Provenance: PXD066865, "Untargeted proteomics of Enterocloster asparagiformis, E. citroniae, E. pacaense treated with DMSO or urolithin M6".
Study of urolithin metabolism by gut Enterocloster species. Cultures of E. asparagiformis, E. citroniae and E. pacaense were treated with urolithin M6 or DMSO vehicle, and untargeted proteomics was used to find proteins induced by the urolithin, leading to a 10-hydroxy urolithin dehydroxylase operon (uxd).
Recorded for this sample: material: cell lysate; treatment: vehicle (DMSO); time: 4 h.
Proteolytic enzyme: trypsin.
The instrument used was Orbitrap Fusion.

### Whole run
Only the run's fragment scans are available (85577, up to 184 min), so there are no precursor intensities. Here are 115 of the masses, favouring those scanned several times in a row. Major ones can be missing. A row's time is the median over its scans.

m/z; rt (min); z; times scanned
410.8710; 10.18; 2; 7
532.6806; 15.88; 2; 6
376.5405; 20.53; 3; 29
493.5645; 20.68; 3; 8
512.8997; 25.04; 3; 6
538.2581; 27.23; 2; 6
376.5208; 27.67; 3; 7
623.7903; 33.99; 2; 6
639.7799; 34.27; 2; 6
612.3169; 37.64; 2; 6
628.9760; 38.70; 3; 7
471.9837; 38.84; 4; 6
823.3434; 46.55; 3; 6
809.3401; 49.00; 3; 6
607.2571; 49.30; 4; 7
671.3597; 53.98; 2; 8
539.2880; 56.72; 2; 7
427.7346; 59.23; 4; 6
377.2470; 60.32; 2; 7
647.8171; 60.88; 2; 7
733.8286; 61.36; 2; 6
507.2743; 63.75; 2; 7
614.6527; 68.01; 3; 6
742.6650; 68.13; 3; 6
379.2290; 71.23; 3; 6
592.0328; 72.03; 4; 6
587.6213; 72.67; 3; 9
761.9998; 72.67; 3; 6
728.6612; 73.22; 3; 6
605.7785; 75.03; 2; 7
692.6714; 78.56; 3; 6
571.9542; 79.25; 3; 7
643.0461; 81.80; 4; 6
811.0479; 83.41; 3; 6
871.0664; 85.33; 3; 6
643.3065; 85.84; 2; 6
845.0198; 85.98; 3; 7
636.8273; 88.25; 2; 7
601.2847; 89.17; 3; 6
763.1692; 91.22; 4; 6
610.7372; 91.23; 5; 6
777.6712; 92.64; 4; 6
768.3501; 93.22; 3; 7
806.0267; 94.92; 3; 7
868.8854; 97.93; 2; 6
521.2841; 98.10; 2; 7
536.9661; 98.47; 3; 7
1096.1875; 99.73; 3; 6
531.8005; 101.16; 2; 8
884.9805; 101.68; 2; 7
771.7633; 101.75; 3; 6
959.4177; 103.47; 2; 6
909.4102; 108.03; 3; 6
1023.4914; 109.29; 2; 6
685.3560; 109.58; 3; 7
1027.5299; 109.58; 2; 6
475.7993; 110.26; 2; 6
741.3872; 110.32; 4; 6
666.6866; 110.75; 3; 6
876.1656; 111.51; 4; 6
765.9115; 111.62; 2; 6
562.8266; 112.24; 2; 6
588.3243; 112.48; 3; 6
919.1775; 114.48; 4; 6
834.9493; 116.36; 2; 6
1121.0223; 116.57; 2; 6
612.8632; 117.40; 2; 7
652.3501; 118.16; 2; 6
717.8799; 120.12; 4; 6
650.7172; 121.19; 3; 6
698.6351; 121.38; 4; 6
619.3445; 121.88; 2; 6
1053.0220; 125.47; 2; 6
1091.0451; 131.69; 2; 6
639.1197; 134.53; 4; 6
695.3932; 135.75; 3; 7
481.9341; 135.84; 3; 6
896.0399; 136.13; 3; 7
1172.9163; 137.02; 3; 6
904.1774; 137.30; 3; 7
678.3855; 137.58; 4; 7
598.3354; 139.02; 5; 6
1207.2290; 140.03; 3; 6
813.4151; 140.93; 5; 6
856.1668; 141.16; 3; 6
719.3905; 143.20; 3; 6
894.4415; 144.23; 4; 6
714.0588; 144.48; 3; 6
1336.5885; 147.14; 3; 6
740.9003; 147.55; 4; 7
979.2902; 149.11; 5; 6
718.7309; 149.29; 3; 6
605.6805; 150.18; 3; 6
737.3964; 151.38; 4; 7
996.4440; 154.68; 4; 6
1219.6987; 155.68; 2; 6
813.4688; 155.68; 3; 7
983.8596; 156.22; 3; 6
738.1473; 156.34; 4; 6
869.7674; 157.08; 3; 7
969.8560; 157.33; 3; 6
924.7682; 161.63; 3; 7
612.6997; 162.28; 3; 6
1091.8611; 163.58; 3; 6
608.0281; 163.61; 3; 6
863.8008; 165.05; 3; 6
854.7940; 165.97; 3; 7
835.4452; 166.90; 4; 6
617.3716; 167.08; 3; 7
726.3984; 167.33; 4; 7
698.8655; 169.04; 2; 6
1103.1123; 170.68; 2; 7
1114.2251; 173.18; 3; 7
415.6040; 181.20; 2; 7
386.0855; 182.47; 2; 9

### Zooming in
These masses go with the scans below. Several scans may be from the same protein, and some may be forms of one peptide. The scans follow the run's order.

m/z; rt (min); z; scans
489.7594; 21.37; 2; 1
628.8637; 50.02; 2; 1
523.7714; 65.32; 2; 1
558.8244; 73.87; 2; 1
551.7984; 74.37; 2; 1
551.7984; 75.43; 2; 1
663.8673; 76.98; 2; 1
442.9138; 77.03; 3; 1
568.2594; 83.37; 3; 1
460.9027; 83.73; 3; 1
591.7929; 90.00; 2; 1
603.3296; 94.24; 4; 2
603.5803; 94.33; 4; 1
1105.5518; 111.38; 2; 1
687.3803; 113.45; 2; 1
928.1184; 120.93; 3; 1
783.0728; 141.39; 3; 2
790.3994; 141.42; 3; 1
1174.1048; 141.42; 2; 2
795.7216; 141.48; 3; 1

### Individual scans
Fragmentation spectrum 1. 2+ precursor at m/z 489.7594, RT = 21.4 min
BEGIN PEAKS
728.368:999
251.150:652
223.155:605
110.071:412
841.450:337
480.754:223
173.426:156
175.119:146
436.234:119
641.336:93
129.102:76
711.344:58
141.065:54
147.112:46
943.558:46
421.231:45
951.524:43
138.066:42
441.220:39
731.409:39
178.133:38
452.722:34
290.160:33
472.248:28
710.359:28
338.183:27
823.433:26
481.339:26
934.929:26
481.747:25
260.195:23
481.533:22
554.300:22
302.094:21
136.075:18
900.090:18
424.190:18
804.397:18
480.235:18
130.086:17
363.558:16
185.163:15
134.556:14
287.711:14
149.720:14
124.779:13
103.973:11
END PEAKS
Possible sequences:
1. HLSSIHER (confidence 99%)
Protein: Ribose/galactose/methyl galactoside import ATP-binding protein (CLOSTASPAR_03033, C0D196, [Clostridium] asparagiforme)
Identified fragments: imm H (110.071), y1 (175.119), a2 (223.155), b2 (251.150), b3 (338.183), y7 2+ (421.231), y3-NH3 (424.190), y3 (441.220), precursor-H2O 2+ (480.754), y4 (554.300), y5 (641.336), y6-H2O (710.359), y6-NH3 (711.344), y6 (728.368), b7 (804.397), y7-H2O (823.433), y7 (841.450)

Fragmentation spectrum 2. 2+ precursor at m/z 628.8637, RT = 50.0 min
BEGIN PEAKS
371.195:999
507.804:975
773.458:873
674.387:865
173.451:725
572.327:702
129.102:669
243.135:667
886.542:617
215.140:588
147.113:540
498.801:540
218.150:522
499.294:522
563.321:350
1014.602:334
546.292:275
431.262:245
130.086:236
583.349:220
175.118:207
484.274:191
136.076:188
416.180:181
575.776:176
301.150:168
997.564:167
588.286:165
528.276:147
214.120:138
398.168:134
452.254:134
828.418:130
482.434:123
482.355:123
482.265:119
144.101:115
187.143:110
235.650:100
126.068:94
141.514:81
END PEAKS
Possible sequences:
1. IEQLVKDNVAK (confidence 99%)
Protein: Ribose/galactose/methyl galactoside import ATP-binding protein (CLOSTASPAR_03033, C0D196, [Clostridium] asparagiforme)
Identified fragments: y1-H2O (129.102), y1-NH3 (130.086), y1 (147.113), internal NV (214.120), a2 (215.140), y2 (218.150), b2 (243.135), b3 (371.195), y4 (431.262), b4 (484.274), y9-H2O 2+ (498.801), y9-NH3 2+ (499.294), y9 2+ (507.804), y5-H2O (528.276), y5 (546.292), y10-H2O 2+ (563.321), y10 2+ (572.327), b5 (583.349), y6 (674.387), y7 (773.458), y8 (886.542), y9 (1014.602)

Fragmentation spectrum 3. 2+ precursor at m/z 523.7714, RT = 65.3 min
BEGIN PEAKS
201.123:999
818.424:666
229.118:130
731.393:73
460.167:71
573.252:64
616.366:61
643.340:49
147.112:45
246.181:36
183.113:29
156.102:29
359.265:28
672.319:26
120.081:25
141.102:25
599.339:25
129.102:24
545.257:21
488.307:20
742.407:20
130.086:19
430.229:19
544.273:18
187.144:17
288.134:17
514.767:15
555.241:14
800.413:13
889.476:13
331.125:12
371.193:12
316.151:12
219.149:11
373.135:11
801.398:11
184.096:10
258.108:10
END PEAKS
Possible sequences:
1. DISDQEIVK (confidence 99%)
Protein: Ribose/galactose/methyl galactoside import ATP-binding protein (CLOSTASPAR_03033, C0D196, [Clostridium] asparagiforme)
Identified fragments: y1-H2O (129.102), y1-NH3 (130.086), y1 (147.112), a2 (201.123), b2 (229.118), y2 (246.181), internal QE (258.108), b3 (316.151), internal SDQ (331.125), y3 (359.265), internal QEI (371.193), internal DQE (373.135), internal SDQE (460.167), y4 (488.307), precursor-H2O 2+ (514.767), y5-NH3 (599.339), y5 (616.366), y6 (731.393), y7-H2O (800.413), y7-NH3 (801.398), y7 (818.424)

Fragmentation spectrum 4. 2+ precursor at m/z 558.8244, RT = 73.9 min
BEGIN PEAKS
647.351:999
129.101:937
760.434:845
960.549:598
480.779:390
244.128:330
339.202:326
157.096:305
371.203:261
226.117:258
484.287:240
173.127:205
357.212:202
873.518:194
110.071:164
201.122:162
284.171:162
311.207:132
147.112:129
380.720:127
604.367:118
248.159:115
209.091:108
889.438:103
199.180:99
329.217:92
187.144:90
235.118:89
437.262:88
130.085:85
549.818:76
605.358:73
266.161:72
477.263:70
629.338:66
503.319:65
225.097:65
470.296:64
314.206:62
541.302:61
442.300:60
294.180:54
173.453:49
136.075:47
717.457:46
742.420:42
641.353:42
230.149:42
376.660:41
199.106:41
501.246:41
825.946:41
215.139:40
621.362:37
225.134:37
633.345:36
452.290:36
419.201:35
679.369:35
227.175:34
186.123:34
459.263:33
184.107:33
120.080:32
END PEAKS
Possible sequences:
1. GVSLIYISHK (confidence 99%)
Protein: Ribose/galactose/methyl galactoside import ATP-binding protein (CLOSTASPAR_03033, C0D196, [Clostridium] asparagiforme)
Identified fragments: imm H (110.071), a2 (129.101), y1-NH3 (130.085), imm Y (136.075), y1 (147.112), b2 (157.096), internal SL-CO (173.127), internal LI-CO (199.180), internal SL (201.122), internal SH (225.097), b3-H2O (226.117), internal LI (227.175), b3 (244.128), y2-H2O (266.161), y2 (284.171), internal SLI (314.206), a4 (329.217), b4-H2O (339.202), b4 (357.212), y3 (371.203), y6 2+ (380.720), y7 2+ (437.262), a5 (442.300), b5-H2O (452.290), b5 (470.296), y8 2+ (480.779), y4 (484.287), internal YISH (501.246), internal LIYI (503.319), precursor-H2O 2+ (549.818), y5-H2O (629.338), y5 (647.351), y6-H2O (742.420), y6 (760.434), y7 (873.518), y8 (960.549)

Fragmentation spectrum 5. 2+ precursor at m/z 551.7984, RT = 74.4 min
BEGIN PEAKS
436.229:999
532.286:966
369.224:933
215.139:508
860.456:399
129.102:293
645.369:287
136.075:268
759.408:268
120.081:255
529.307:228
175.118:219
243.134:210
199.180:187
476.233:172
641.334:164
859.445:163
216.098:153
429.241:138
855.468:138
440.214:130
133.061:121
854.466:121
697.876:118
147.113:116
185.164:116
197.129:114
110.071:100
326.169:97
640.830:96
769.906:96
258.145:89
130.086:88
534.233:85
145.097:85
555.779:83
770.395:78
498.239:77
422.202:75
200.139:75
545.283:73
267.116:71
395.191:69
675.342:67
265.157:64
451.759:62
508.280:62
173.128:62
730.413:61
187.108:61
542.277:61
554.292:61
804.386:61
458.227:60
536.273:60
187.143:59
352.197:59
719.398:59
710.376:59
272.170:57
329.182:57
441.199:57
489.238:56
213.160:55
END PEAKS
Possible sequences:
1. ELTNIYPPR (confidence 99%)
Protein: Ribose/galactose/methyl galactoside import ATP-binding protein (CLOSTASPAR_03033, C0D196, [Clostridium] asparagiforme)
Identified fragments: imm Y (136.075), y1 (175.118), a2 (215.139), internal TN (216.098), b2 (243.134), y2 (272.170), b3-H2O (326.169), internal LTN (329.182), y3-NH3 (352.197), y3 (369.224), b4-H2O (440.214), b4-NH3 (441.199), b4 (458.227), y4 (532.286), y5 (645.369), y6 (759.408), y7 (860.456)

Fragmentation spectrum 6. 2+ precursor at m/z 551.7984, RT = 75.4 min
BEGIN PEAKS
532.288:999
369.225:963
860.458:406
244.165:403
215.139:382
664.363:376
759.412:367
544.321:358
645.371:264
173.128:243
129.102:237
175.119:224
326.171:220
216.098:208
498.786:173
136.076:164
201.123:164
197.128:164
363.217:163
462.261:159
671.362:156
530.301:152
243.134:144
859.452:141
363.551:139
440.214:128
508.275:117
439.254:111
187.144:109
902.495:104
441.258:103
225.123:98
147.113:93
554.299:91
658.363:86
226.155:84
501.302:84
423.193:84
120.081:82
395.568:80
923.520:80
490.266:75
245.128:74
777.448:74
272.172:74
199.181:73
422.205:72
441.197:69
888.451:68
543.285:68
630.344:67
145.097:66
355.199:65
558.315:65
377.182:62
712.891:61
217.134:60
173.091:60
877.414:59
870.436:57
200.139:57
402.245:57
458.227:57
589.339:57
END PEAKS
Same precursor as scan 5. Recurring here: scan 5's b4, y1, y2, y3, y4, y5, y6 and y7.
Possible sequences:
1. ELTNIYPPR (confidence 99%)
Protein: Ribose/galactose/methyl galactoside import ATP-binding protein (CLOSTASPAR_03033, C0D196, [Clostridium] asparagiforme)
Identified fragments: imm Y (136.076), y1 (175.119), a2 (215.139), internal TN (216.098), b2-H2O (225.123), b2 (243.134), y2 (272.172), b3-H2O (326.171), y3 (369.225), b4-H2O (440.214), b4-NH3 (441.197), b4 (458.227), y4 (532.288), precursor-NH3 2+ (543.285), y5 (645.371), y6 (759.412), y7 (860.458)

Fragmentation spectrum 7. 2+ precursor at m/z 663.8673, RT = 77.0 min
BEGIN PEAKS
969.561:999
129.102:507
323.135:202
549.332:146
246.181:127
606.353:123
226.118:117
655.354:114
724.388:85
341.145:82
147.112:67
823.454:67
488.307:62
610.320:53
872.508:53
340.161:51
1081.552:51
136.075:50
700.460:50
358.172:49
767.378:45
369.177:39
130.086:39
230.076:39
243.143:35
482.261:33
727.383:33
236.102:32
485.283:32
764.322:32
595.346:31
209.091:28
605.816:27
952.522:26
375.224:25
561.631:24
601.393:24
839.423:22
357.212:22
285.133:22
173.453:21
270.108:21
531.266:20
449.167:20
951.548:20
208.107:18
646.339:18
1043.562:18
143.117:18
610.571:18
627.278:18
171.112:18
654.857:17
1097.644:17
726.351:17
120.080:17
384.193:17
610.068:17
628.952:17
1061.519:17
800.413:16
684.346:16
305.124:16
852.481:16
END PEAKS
Possible sequences:
1. DNKPGDVILEVK (confidence 99%)
Protein: Ribose/galactose/methyl galactoside import ATP-binding protein (CLOSTASPAR_03033, C0D196, [Clostridium] asparagiforme)
Identified fragments: y1-H2O (129.102), y1-NH3 (130.086), y1 (147.112), b2 (230.076), internal NK (243.143), y2 (246.181), internal PGD (270.108), b3-H2O (340.161), b3-NH3 (341.145), y3-H2O (357.212), b3 (358.172), internal PGDV (369.177), y3 (375.224), internal PGDVI (482.261), y9 2+ (485.283), y4 (488.307), y10 2+ (549.332), internal PGDVIL (595.346), y5 (601.393), y11 2+ (606.353), b6 (627.278), precursor-H2O 2+ (654.857), precursor-NH3 2+ (655.354), y6 (700.460), b7 (726.351), b8 (839.423), y8 (872.508), y9-H2O (951.548), y9 (969.561), b10 (1081.552), y10 (1097.644)

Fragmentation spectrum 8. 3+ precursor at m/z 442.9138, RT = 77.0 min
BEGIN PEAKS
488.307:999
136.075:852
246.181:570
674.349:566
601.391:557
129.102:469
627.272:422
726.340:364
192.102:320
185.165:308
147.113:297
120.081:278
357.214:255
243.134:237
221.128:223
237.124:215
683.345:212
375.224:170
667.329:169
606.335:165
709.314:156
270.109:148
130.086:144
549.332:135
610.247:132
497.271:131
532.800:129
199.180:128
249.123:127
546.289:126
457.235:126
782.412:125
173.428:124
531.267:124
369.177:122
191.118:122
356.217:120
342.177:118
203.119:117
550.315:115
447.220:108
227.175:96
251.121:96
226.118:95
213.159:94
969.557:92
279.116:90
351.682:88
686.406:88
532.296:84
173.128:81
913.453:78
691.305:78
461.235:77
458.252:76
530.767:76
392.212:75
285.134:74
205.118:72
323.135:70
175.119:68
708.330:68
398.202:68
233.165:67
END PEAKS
Same neutral mass as scan 7, at another charge and at about the same time. The peaks in common include that scan's b7, y1, y2, y3, y4, y5, y9 and y10 2+.
Possible sequences:
1. DNKPGDVILEVK (confidence 99%)
Protein: Ribose/galactose/methyl galactoside import ATP-binding protein (CLOSTASPAR_03033, C0D196, [Clostridium] asparagiforme)
Identified fragments: y1-H2O (129.102), y1-NH3 (130.086), y1 (147.113), y2 (246.181), internal PGD (270.109), internal ILE (356.217), y3-H2O (357.214), internal PGDV (369.177), y3 (375.224), internal KPGD (398.202), y4 (488.307), y10 2+ (549.332), y5 (601.391), b6-NH3 (610.247), b6 (627.272), b7-H2O (708.330), b7-NH3 (709.314), b7 (726.340), y9 (969.557)

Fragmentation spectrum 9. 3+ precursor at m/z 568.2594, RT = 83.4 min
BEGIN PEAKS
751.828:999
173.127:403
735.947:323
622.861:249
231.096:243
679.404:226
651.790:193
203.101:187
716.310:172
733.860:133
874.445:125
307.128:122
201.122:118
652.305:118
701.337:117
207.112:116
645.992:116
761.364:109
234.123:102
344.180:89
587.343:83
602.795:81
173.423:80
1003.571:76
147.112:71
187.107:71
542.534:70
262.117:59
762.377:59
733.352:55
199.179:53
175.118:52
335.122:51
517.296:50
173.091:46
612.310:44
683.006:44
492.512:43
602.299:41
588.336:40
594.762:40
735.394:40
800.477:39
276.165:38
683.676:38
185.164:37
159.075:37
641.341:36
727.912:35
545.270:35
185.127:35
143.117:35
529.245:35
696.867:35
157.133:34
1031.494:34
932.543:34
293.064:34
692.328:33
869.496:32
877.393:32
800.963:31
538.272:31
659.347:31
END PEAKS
Possible sequences:
1. SIAENMYC[+58.0055]GRFPTR (confidence 90%)
Protein: Ribose/galactose/methyl galactoside import ATP-binding protein (CLOSTASPAR_03033, C0D196, [Clostridium] asparagiforme)
Identified fragments: a2 (173.127), y1 (175.118), b2 (201.122), y2 (276.165), y8 2+ (529.245), y9 2+ (594.762), y10 2+ (651.790), y5-NH3 (659.347), y11 2+ (716.310), y12 2+ (751.828), y7-NH3 (877.393)

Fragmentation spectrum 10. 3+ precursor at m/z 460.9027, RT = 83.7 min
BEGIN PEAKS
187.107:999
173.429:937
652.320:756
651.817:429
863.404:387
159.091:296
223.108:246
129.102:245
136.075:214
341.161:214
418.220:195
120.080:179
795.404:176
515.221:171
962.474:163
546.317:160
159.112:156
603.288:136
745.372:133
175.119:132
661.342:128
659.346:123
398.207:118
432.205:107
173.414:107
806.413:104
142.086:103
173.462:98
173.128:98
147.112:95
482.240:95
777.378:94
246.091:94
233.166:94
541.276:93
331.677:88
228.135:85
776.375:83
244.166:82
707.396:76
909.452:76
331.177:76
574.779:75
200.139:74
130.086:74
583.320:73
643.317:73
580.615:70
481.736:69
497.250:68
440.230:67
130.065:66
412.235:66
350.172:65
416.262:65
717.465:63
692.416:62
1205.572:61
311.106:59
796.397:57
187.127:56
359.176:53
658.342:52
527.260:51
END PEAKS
Possible sequences:
1. MNILNPDDALHK (confidence 90%)
Protein: Ribose/galactose/methyl galactoside import ATP-binding protein (CLOSTASPAR_03033, C0D196, [Clostridium] asparagiforme)
Identified fragments: y1-H2O (129.102), y1-NH3 (130.086), y1 (147.112), b2 (246.091), a3 (331.177), b3-H2O (341.161), b3 (359.176), y7 2+ (398.207), y5 (583.320), y7-H2O (777.378), y7 (795.404), y8 (909.452)

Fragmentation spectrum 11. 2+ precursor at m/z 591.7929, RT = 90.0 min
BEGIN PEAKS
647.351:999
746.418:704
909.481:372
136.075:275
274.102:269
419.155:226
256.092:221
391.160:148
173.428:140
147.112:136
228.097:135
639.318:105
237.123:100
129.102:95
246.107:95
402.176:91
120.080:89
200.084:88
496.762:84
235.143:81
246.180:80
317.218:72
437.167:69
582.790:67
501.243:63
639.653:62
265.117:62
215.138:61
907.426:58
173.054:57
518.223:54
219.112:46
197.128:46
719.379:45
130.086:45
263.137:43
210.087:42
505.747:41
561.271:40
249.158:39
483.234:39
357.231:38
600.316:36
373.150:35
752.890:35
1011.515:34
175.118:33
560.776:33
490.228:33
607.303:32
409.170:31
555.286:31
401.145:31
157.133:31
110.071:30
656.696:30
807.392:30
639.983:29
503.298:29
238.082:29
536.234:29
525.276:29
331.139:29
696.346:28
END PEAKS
Possible sequences:
1. DGTYVGSWAVK (confidence 99%)
Protein: Ribose/galactose/methyl galactoside import ATP-binding protein (CLOSTASPAR_03033, C0D196, [Clostridium] asparagiforme)
Identified fragments: y1-H2O (129.102), y1-NH3 (130.086), imm Y (136.075), y1 (147.112), b2 (173.054), internal YV-CO (235.143), internal TY-CO (237.123), a3 (246.107), y2 (246.180), b3-H2O (256.092), internal YV (263.137), internal TY (265.117), b3 (274.102), y3 (317.218), internal GSW (331.139), internal GSWA (402.176), a4 (409.170), b4-H2O (419.155), b4 (437.167), y9-H2O 2+ (496.762), y4 (503.298), b5-H2O (518.223), y10-H2O 2+ (525.276), b5 (536.234), precursor-H2O 2+ (582.790), y6 (647.351), y7 (746.418), y8 (909.481)

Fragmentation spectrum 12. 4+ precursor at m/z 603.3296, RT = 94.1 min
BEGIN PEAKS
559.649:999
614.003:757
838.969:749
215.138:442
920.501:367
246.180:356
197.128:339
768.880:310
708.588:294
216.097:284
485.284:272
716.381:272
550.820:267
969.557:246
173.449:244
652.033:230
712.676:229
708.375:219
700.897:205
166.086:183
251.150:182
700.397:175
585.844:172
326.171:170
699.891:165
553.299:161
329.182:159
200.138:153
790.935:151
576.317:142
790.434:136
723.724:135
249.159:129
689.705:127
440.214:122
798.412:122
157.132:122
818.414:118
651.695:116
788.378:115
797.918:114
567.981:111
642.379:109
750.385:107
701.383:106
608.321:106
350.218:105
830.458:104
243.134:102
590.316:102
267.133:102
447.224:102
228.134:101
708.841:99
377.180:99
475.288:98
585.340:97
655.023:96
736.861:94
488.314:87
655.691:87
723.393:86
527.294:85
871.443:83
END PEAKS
Compared with scan 7, this peptide measures about 1083.57 Da heavier. Shared peaks include scan 7's y2, y4, y9 and y9 2+.
Possible sequences:
1. ELTNIYPPRDNKPGDVILEVK (confidence 98%)
Protein: Ribose/galactose/methyl galactoside import ATP-binding protein (CLOSTASPAR_03033, C0D196, [Clostridium] asparagiforme)
Identified fragments: internal NI-CO (200.138), a2 (215.138), internal TN (216.097), internal NI (228.134), b2 (243.134), y2 (246.180), b3-H2O (326.171), internal LTN (329.182), b4-H2O (440.214), y9 2+ (485.284), y4 (488.314), y14 3+ (527.294), b5-H2O (553.299), y15 3+ (559.649), y16 3+ (614.003), y17 3+ (651.695), y17 3+ isotope (652.033), y18 3+ (689.705), internal PPRDNK (708.375), y19 3+ (723.393), y19 3+ isotope (723.724), y14 2+ (790.434), y14 2+ isotope (790.935), b14 2+ (798.412), y15-NH3 2+ (830.458), y15 2+ (838.969), y16 2+ (920.501), y9 (969.557)

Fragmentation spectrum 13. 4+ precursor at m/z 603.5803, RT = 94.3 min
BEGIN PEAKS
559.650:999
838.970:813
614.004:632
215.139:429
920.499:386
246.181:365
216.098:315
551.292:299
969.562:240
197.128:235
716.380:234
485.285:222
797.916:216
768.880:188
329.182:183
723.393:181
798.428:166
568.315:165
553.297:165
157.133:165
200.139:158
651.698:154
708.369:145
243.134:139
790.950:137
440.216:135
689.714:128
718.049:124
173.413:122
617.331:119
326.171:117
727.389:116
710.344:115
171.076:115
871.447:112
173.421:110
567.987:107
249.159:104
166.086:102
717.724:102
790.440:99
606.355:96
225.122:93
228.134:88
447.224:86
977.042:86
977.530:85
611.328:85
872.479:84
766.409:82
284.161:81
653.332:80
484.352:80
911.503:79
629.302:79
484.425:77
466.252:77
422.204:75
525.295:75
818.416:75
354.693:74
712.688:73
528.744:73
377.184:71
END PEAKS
Possible sequences:
1. ELTNIYPPRDNKPGDVILEVK with an M+1 precursor (confidence 90%)
Protein: Ribose/galactose/methyl galactoside import ATP-binding protein (CLOSTASPAR_03033, C0D196, [Clostridium] asparagiforme)
Identified fragments: internal NI-CO (200.139), a2 (215.139), internal TN (216.098), b2-H2O (225.122), internal NI (228.134), b2 (243.134), y2 (246.181), b3-H2O (326.171), internal LTN (329.182), b4-H2O (440.216), y9 2+ (485.285), b5-H2O (553.297), y15 3+ (559.650), y11 2+ (606.355), internal PRDNK (611.328), y16 3+ (614.004), y17 3+ (651.698), y18 3+ (689.714), y19 3+ (723.393), y14 2+ (790.440), y15 2+ (838.970), y16-H2O 2+ (911.503), y16 2+ (920.499), y9 (969.562), y17 2+ (977.042)

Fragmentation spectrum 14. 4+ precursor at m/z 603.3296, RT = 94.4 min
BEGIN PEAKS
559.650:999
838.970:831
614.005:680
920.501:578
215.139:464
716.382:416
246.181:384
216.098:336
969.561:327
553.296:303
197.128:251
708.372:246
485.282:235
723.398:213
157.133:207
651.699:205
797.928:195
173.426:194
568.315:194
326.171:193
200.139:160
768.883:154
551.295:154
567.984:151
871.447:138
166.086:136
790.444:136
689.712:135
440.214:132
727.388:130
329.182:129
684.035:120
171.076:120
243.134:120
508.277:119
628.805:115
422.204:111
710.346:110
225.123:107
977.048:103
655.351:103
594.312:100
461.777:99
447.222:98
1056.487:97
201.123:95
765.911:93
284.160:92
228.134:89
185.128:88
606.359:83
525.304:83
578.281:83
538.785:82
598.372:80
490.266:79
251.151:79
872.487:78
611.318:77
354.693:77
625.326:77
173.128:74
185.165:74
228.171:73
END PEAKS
The same precursor as scan 12 and at about the same time. The peaks in common include scan 12's y14 2+, y15 2+, y15 3+, y16 2+, y16 3+, y17 3+, y18 3+ and y19 3+.
Possible sequences:
1. ELTNIYPPRDNKPGDVILEVK (confidence 90%)
Protein: Ribose/galactose/methyl galactoside import ATP-binding protein (CLOSTASPAR_03033, C0D196, [Clostridium] asparagiforme)
Identified fragments: internal NI-CO (200.139), a2 (215.139), internal TN (216.098), b2-H2O (225.123), internal NI (228.134), y2-H2O (228.171), b2 (243.134), y2 (246.181), b3-H2O (326.171), internal LTN (329.182), b4-H2O (440.214), y9 2+ (485.282), b5-H2O (553.296), y15 3+ (559.650), y11 2+ (606.359), y16 3+ (614.005), y17 3+ (651.699), y12-NH3 2+ (655.351), y18 3+ (689.712), y19 3+ (723.398), y14 2+ (790.444), y15 2+ (838.970), y16 2+ (920.501), y9 (969.561), y17 2+ (977.048)

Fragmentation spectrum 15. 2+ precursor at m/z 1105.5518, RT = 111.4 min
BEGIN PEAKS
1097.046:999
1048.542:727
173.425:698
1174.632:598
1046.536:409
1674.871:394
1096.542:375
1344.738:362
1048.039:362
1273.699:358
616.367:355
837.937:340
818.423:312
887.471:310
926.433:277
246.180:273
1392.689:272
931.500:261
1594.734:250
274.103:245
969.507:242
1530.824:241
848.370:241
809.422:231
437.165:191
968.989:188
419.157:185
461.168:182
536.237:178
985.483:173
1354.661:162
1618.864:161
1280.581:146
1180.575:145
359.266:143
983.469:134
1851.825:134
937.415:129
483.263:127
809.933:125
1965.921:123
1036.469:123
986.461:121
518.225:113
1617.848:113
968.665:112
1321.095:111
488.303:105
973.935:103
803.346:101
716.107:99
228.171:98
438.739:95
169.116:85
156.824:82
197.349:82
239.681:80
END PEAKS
Compared with scan 11, this peptide measures about 1027.52 Da heavier. Recurring here: scan 11's b3, b4, b5 and y2. Shifted by that mass: that scan's y1 to 1174.632 (y10 here), y3 to 1344.738 (y12 here), y4 to 1530.824 (y13 here), y6 to 1674.871 (y15 here).
Possible sequences:
1. DGTYVGSWAVKDISDQEIVK (confidence 99%)
Protein: Ribose/galactose/methyl galactoside import ATP-binding protein (CLOSTASPAR_03033, C0D196, [Clostridium] asparagiforme)
Identified fragments: y2-H2O (228.171), y2 (246.180), b3 (274.103), y3 (359.266), b4-H2O (419.157), b4 (437.165), y4 (488.303), b5-H2O (518.225), b5 (536.237), y5 (616.367), y14 2+ (809.422), y7 (818.423), y15 2+ (837.937), b8-H2O (848.370), y16 2+ (887.471), b17 2+ (926.433), y8 (931.500), b9 (937.415), y17 2+ (968.989), b10 (1036.469), y9 (1046.536), y19 2+ (1048.039), y19 2+ isotope (1048.542), precursor-H2O 2+ (1096.542), precursor-NH3 2+ (1097.046), y10 (1174.632), y11 (1273.699), y12 (1344.738), b13 (1392.689), y13 (1530.824), b15 (1594.734), y14 (1617.848), y14 isotope (1618.864), y15 (1674.871), b17 (1851.825)

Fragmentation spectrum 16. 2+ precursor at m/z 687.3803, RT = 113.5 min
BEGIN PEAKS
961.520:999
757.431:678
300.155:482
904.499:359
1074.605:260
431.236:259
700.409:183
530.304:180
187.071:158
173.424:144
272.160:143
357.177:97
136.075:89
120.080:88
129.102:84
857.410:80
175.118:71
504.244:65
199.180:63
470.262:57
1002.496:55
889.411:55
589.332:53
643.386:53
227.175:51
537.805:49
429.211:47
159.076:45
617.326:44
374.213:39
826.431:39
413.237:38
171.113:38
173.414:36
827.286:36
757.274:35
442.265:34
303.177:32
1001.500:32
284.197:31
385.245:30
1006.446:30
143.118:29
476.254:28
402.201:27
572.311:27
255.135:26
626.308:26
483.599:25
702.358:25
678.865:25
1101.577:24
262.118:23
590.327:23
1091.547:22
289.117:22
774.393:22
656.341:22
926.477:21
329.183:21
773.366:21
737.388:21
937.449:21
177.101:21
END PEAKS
Possible sequences:
1. GEILGFGGLVGAQR (confidence 99%)
Protein: Ribose/galactose/methyl galactoside import ATP-binding protein (CLOSTASPAR_03033, C0D196, [Clostridium] asparagiforme)
Identified fragments: imm F (120.080), internal LG-CO (143.118), a2 (159.076), internal LG (171.113), y1 (175.118), b2 (187.071), internal IL-CO (199.180), internal IL (227.175), internal GFG (262.118), a3 (272.160), internal ILG (284.197), b3 (300.155), y2 (303.177), y3 (374.213), a4 (385.245), b4 (413.237), y4 (431.236), a5 (442.265), b5 (470.262), y5 (530.304), y11 2+ (537.805), a6 (589.332), b6 (617.326), y6 (643.386), b7-H2O (656.341), precursor-NH3 2+ (678.865), y7 (700.409), y8 (757.431), y9 (904.499), y10 (961.520), y11 (1074.605)

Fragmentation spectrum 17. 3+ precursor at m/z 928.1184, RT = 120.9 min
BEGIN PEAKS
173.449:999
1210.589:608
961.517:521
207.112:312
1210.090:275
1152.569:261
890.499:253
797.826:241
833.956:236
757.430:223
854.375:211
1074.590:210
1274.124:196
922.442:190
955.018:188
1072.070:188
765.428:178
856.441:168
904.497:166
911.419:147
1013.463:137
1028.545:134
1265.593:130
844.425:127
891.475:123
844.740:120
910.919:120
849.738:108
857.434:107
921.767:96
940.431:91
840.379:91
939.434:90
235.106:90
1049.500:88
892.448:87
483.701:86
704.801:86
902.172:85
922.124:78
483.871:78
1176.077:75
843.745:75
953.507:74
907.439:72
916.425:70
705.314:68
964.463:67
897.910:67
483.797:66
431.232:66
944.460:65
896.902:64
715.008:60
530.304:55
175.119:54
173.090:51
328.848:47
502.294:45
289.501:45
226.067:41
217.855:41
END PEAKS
Possible sequences:
1. SFQDC[+58.0055]SFELHRGEILGFGGLVGAQR with an M+1 precursor (confidence 90%)
Protein: Ribose/galactose/methyl galactoside import ATP-binding protein (CLOSTASPAR_03033, C0D196, [Clostridium] asparagiforme)
Identified fragments: y1 (175.119), a2 (207.112), b2 (235.106), y4 (431.232), y5 (530.304), b11 2+ (704.801), y8 (757.430), y15 2+ (765.428), b13 2+ (797.826), y16 2+ (833.956), b14 2+ (854.375), y17 2+ (890.499), y9 (904.497), b15 2+ (910.919), b15 2+ isotope (911.419), precursor-H2O 3+ (921.767), precursor-NH3 3+ (922.124), b16 2+ (939.434), y18 2+ (955.018), y10 (961.517), y19 2+ (1028.545), y20 2+ (1072.070), y11 (1074.590), y21 2+ (1152.569), b21 2+ (1176.077), y22 2+ (1210.090), y22 2+ isotope (1210.589), y23-NH3 2+ (1265.593), y23 2+ (1274.124)

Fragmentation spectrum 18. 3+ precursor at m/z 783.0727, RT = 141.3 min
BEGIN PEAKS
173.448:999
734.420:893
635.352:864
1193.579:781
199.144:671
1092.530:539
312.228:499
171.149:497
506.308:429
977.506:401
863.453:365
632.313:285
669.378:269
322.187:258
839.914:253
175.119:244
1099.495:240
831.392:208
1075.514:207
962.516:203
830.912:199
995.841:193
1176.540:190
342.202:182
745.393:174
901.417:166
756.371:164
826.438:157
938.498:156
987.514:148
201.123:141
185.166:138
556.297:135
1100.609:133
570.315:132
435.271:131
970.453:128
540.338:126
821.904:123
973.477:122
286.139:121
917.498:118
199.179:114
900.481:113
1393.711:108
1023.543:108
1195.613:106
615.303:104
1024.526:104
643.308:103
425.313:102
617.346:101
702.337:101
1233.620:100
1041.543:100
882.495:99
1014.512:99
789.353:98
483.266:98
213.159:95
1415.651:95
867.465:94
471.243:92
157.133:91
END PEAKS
Possible sequences:
1. VVILDEPTSSLTDNEVEALFR (confidence 99%)
Protein: Ribose/galactose/methyl galactoside import ATP-binding protein (CLOSTASPAR_03033, C0D196, [Clostridium] asparagiforme)
Identified fragments: a2 (171.149), y1 (175.119), internal VI-CO (185.166), b2 (199.144), internal SL (201.123), internal VI (213.159), internal PTS (286.139), b3 (312.228), y2 (322.187), internal ILD (342.202), b4 (425.313), y3 (435.271), internal ILDE (471.243), y4 (506.308), b5 (540.338), y5-H2O (617.346), y5 (635.352), b6 (669.378), y6 (734.420), y15-H2O 2+ (830.912), y15 2+ (839.914), y7 (863.453), y8 (977.506), b10-H2O (1023.543), b10 (1041.543), y9-NH3 (1075.514), y9 (1092.530), y10-NH3 (1176.540), y10 (1193.579)

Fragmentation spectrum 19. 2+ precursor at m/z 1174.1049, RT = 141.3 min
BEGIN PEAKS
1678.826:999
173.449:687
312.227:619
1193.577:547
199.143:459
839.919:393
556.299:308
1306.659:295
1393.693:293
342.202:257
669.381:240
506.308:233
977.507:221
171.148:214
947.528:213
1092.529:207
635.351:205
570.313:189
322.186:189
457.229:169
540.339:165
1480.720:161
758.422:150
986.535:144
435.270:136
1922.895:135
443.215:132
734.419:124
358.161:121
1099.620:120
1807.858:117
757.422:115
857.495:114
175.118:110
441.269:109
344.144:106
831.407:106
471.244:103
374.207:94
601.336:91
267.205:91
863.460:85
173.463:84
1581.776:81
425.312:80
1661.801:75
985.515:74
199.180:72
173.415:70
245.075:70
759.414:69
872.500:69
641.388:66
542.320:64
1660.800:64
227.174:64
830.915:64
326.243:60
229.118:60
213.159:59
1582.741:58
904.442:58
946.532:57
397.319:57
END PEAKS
The same neutral mass as scan 18, in a different charge state and at about the same time. The peaks in common include scan 18's y4, y5, y6, y7, y8, y9, y10 and y15 2+.
Possible sequences:
1. VVILDEPTSSLTDNEVEALFR (confidence 99%)
Protein: Ribose/galactose/methyl galactoside import ATP-binding protein (CLOSTASPAR_03033, C0D196, [Clostridium] asparagiforme)
Identified fragments: a2 (171.148), y1 (175.118), b2 (199.143), internal IL-CO (199.180), internal VI (213.159), internal IL (227.174), internal LD (229.118), internal DE (245.075), b3 (312.227), y2 (322.186), internal VIL (326.243), internal ILD (342.202), internal LDE (358.161), a4 (397.319), b4 (425.312), y3 (435.270), internal VILD (441.269), internal ILDE (471.244), y4 (506.308), b5 (540.339), y5 (635.351), a6 (641.388), b6 (669.381), y6 (734.419), y15-H2O 2+ (830.915), y15-NH3 2+ (831.407), y15 2+ (839.919), y7 (863.460), y16 2+ (904.442), y8 (977.507), y9 (1092.529), y10 (1193.577), y11 (1306.659), y12 (1393.693), y13 (1480.720), y14 (1581.776), y15-H2O (1660.800), y15-NH3 (1661.801), y15 (1678.826), y16 (1807.858), y17 (1922.895)

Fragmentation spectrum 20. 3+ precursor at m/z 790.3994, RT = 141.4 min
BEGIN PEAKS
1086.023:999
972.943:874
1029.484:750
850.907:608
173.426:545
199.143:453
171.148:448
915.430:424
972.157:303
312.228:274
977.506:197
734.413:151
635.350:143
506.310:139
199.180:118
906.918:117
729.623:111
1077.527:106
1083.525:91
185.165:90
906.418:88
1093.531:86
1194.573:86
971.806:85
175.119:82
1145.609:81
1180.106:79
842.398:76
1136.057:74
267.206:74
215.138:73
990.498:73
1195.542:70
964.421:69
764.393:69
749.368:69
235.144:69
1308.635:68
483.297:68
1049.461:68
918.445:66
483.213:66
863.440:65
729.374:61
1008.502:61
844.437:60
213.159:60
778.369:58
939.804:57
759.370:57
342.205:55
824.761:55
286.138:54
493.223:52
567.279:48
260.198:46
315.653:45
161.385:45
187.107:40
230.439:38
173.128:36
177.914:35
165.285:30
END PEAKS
Relative to scan 18, this peptide measures about 21.98 Da heavier. The peaks in common include that scan's b2, b3, y1, y4, y5, y6 and y8. Moved by the same mass, divided by the ion's charge: that scan's y15 2+ to 850.907.
Possible sequences:
1. VVILDEPTSSLTDNEVEALFR with a sodium ion in place of a proton (+21.982 Da); the site is not settled (confidence 90%)
Protein: Ribose/galactose/methyl galactoside import ATP-binding protein (CLOSTASPAR_03033, C0D196, [Clostridium] asparagiforme)
Identified fragments: a2 (171.148), y1 (175.119), internal VI-CO (185.165), b2 (199.143), internal VI (213.159), internal LT (215.138), internal PTS (286.138), b3 (312.228), internal ILD (342.205), y4 (506.310), y5 (635.350), y6 (734.413), y15-NH3 2+ (842.398), y15 2+ (850.907), y16-H2O 2+ (906.418), y16-NH3 2+ (906.918), y16 2+ (915.430), y17-NH3 2+ (964.421), y17 2+ (972.943), y8 (977.506), y18 2+ (1029.484), y19 2+ (1086.023)

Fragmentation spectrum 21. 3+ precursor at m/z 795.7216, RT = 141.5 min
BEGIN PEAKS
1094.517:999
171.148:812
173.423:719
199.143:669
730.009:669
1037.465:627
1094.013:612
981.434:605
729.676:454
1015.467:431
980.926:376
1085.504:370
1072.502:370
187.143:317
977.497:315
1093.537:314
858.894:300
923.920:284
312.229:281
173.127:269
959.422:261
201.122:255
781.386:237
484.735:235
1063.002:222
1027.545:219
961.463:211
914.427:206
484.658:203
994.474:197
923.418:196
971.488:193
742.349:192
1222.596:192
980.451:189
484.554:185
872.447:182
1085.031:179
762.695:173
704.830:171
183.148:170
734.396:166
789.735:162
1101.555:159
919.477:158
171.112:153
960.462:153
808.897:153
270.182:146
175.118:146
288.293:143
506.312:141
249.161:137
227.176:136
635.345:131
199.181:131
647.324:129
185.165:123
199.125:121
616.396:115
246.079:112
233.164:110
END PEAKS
Possible sequences:
1. VVILDEPTSSLTDNEVEALFR plus a calcium ion in place of two protons (+37.947 Da), site not determined (confidence 40%)
Protein: Ribose/galactose/methyl galactoside import ATP-binding protein (CLOSTASPAR_03033, C0D196, [Clostridium] asparagiforme), if the peptide is right
Identified fragments: a2 (171.148), y1 (175.118), b2 (199.143), b3 (312.229), y4 (506.312), y5 (635.345), y19 3+ (729.676), y19 3+ isotope (730.009), y20 3+ (762.695), y15 2+ (858.894), y16 2+ (923.418), y16 2+ isotope (923.920), y8-NH3 (960.462), y8 (977.497), y17 2+ (980.926), y17 2+ isotope (981.434), y18 2+ (1037.465), y19-NH3 2+ (1085.504), y19 2+ (1094.013), y19 2+ isotope (1094.517)

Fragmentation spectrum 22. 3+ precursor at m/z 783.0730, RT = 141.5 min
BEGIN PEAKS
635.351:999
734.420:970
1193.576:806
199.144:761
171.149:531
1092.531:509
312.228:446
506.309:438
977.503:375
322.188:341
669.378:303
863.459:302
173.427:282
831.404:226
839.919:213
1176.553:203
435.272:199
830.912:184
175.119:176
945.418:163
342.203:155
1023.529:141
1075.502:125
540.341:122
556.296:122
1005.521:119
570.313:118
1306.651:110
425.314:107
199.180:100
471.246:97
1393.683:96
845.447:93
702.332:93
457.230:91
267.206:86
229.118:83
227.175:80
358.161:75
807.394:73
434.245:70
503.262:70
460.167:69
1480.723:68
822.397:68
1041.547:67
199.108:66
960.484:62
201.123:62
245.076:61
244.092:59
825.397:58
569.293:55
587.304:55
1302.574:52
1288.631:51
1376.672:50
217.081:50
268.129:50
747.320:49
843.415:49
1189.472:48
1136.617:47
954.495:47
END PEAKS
Same precursor as scan 18 and at about the same time. Recurring here: scan 18's y4, y5, y6, y7, y8, y9, y10 and y15 2+.
Possible sequences:
1. VVILDEPTSSLTDNEVEALFR (confidence 99%)
Protein: Ribose/galactose/methyl galactoside import ATP-binding protein (CLOSTASPAR_03033, C0D196, [Clostridium] asparagiforme)
Identified fragments: a2 (171.149), y1 (175.119), internal PT (199.108), b2 (199.144), internal IL-CO (199.180), internal SL (201.123), internal TD (217.081), internal IL (227.175), internal LD (229.118), internal NE (244.092), internal DE (245.076), b3 (312.228), y2 (322.188), internal ILD (342.203), internal LDE (358.161), b4 (425.314), y3 (435.272), internal TDNE (460.167), internal ILDE (471.246), y4 (506.309), b5 (540.341), internal PTSSLT (587.304), y5 (635.351), b6 (669.378), y6 (734.420), y15-H2O 2+ (830.912), y15-NH3 2+ (831.404), y15 2+ (839.919), y7-H2O (845.447), y7 (863.459), y8-NH3 (960.484), y8 (977.503), b10-H2O (1023.529), b10 (1041.547), y9-NH3 (1075.502), y9 (1092.531), b11-H2O (1136.617), y10-NH3 (1176.553), y10 (1193.576), y11 (1306.651), y12-NH3 (1376.672), y12 (1393.683), y13 (1480.723)

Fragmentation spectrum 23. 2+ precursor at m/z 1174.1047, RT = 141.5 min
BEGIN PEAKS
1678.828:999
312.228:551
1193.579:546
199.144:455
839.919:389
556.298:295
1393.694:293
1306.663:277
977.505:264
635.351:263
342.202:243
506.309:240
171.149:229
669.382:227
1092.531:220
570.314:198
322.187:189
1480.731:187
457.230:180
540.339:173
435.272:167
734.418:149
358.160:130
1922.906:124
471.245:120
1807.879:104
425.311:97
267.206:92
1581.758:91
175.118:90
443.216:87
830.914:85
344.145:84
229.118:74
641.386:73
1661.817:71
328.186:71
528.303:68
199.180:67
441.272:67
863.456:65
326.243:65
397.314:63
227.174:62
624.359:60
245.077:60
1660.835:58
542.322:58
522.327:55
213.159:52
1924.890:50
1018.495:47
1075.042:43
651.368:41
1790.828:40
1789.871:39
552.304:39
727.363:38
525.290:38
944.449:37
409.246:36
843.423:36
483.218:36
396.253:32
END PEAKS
Same precursor as scan 19 and at about the same time. Recurring here: scan 19's y10, y11, y12, y13, y15, y15 2+, y16 and y17.
Possible sequences:
1. VVILDEPTSSLTDNEVEALFR (confidence 99%)
Protein: Ribose/galactose/methyl galactoside import ATP-binding protein (CLOSTASPAR_03033, C0D196, [Clostridium] asparagiforme)
Identified fragments: a2 (171.149), y1 (175.118), b2 (199.144), internal IL-CO (199.180), internal VI (213.159), internal IL (227.174), internal LD (229.118), internal DE (245.077), b3 (312.228), y2 (322.187), internal VIL (326.243), internal ILD (342.202), internal LDE (358.160), a4 (397.314), b4 (425.311), y3 (435.272), internal VILD (441.272), internal ILDE (471.245), y4 (506.309), b5-H2O (522.327), b5 (540.339), y5 (635.351), a6 (641.386), b6-H2O (651.368), b6 (669.382), y6 (734.418), y15-H2O 2+ (830.914), y15 2+ (839.919), y7 (863.456), y8 (977.505), y18 2+ (1018.495), y19 2+ (1075.042), y9 (1092.531), y10 (1193.579), y11 (1306.663), y12 (1393.694), y13 (1480.731), y15 (1678.828), y16-H2O (1789.871), y16 (1807.879), y17 (1922.906)

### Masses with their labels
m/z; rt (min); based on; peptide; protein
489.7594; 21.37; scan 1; HLSSIHER; Ribose/galactose/methyl galactoside import ATP-binding protein (C0D196)
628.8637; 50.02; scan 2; IEQLVKDNVAK; Ribose/galactose/methyl galactoside import ATP-binding protein (C0D196)
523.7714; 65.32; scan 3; DISDQEIVK; Ribose/galactose/methyl galactoside import ATP-binding protein (C0D196)
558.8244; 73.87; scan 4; GVSLIYISHK; Ribose/galactose/methyl galactoside import ATP-binding protein (C0D196)
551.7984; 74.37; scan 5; ELTNIYPPR; Ribose/galactose/methyl galactoside import ATP-binding protein (C0D196)
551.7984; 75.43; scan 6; ELTNIYPPR; Ribose/galactose/methyl galactoside import ATP-binding protein (C0D196)
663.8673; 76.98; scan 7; DNKPGDVILEVK; Ribose/galactose/methyl galactoside import ATP-binding protein (C0D196)
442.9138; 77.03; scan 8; DNKPGDVILEVK; Ribose/galactose/methyl galactoside import ATP-binding protein (C0D196)
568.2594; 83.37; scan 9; SIAENMYC[+58.0055]GRFPTR; Ribose/galactose/methyl galactoside import ATP-binding protein (C0D196)
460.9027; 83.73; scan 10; MNILNPDDALHK; Ribose/galactose/methyl galactoside import ATP-binding protein (C0D196)
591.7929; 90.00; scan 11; DGTYVGSWAVK; Ribose/galactose/methyl galactoside import ATP-binding protein (C0D196)
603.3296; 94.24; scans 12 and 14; ELTNIYPPRDNKPGDVILEVK; Ribose/galactose/methyl galactoside import ATP-binding protein (C0D196)
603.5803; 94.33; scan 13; ELTNIYPPRDNKPGDVILEVK with an M+1 precursor; Ribose/galactose/methyl galactoside import ATP-binding protein (C0D196)
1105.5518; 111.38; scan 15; DGTYVGSWAVKDISDQEIVK; Ribose/galactose/methyl galactoside import ATP-binding protein (C0D196)
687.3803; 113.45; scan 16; GEILGFGGLVGAQR; Ribose/galactose/methyl galactoside import ATP-binding protein (C0D196)
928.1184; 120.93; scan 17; SFQDC[+58.0055]SFELHRGEILGFGGLVGAQR with an M+1 precursor; Ribose/galactose/methyl galactoside import ATP-binding protein (C0D196)
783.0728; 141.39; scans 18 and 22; VVILDEPTSSLTDNEVEALFR; Ribose/galactose/methyl galactoside import ATP-binding protein (C0D196)
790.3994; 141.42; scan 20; VVILDEPTSSLTDNEVEALFR plus a sodium ion in place of a proton (+21.982 Da), site not determined; Ribose/galactose/methyl galactoside import ATP-binding protein (C0D196)
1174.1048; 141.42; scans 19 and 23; VVILDEPTSSLTDNEVEALFR; Ribose/galactose/methyl galactoside import ATP-binding protein (C0D196)
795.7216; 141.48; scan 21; VVILDEPTSSLTDNEVEALFR with a calcium ion in place of two protons (+37.947 Da) (unlocalised) (only a guess); Ribose/galactose/methyl galactoside import ATP-binding protein (C0D196), if the peptide is right

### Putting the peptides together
- Scans 1, 2, 3, 4, 5, 6, 7, 8, 9, 10, 11, 12, 13, 14, 15, 16, 17, 18, 19, 20, 22 and 23: 14 peptides of Ribose/galactose/methyl galactoside import ATP-binding protein (CLOSTASPAR_03033, C0D196, [Clostridium] asparagiforme). These scans cover residues 1-12, 28-41, 98-118, 127-136, 152-171, 177-230 and 310-320 of its 433 residues. Scan 21 may belong here too.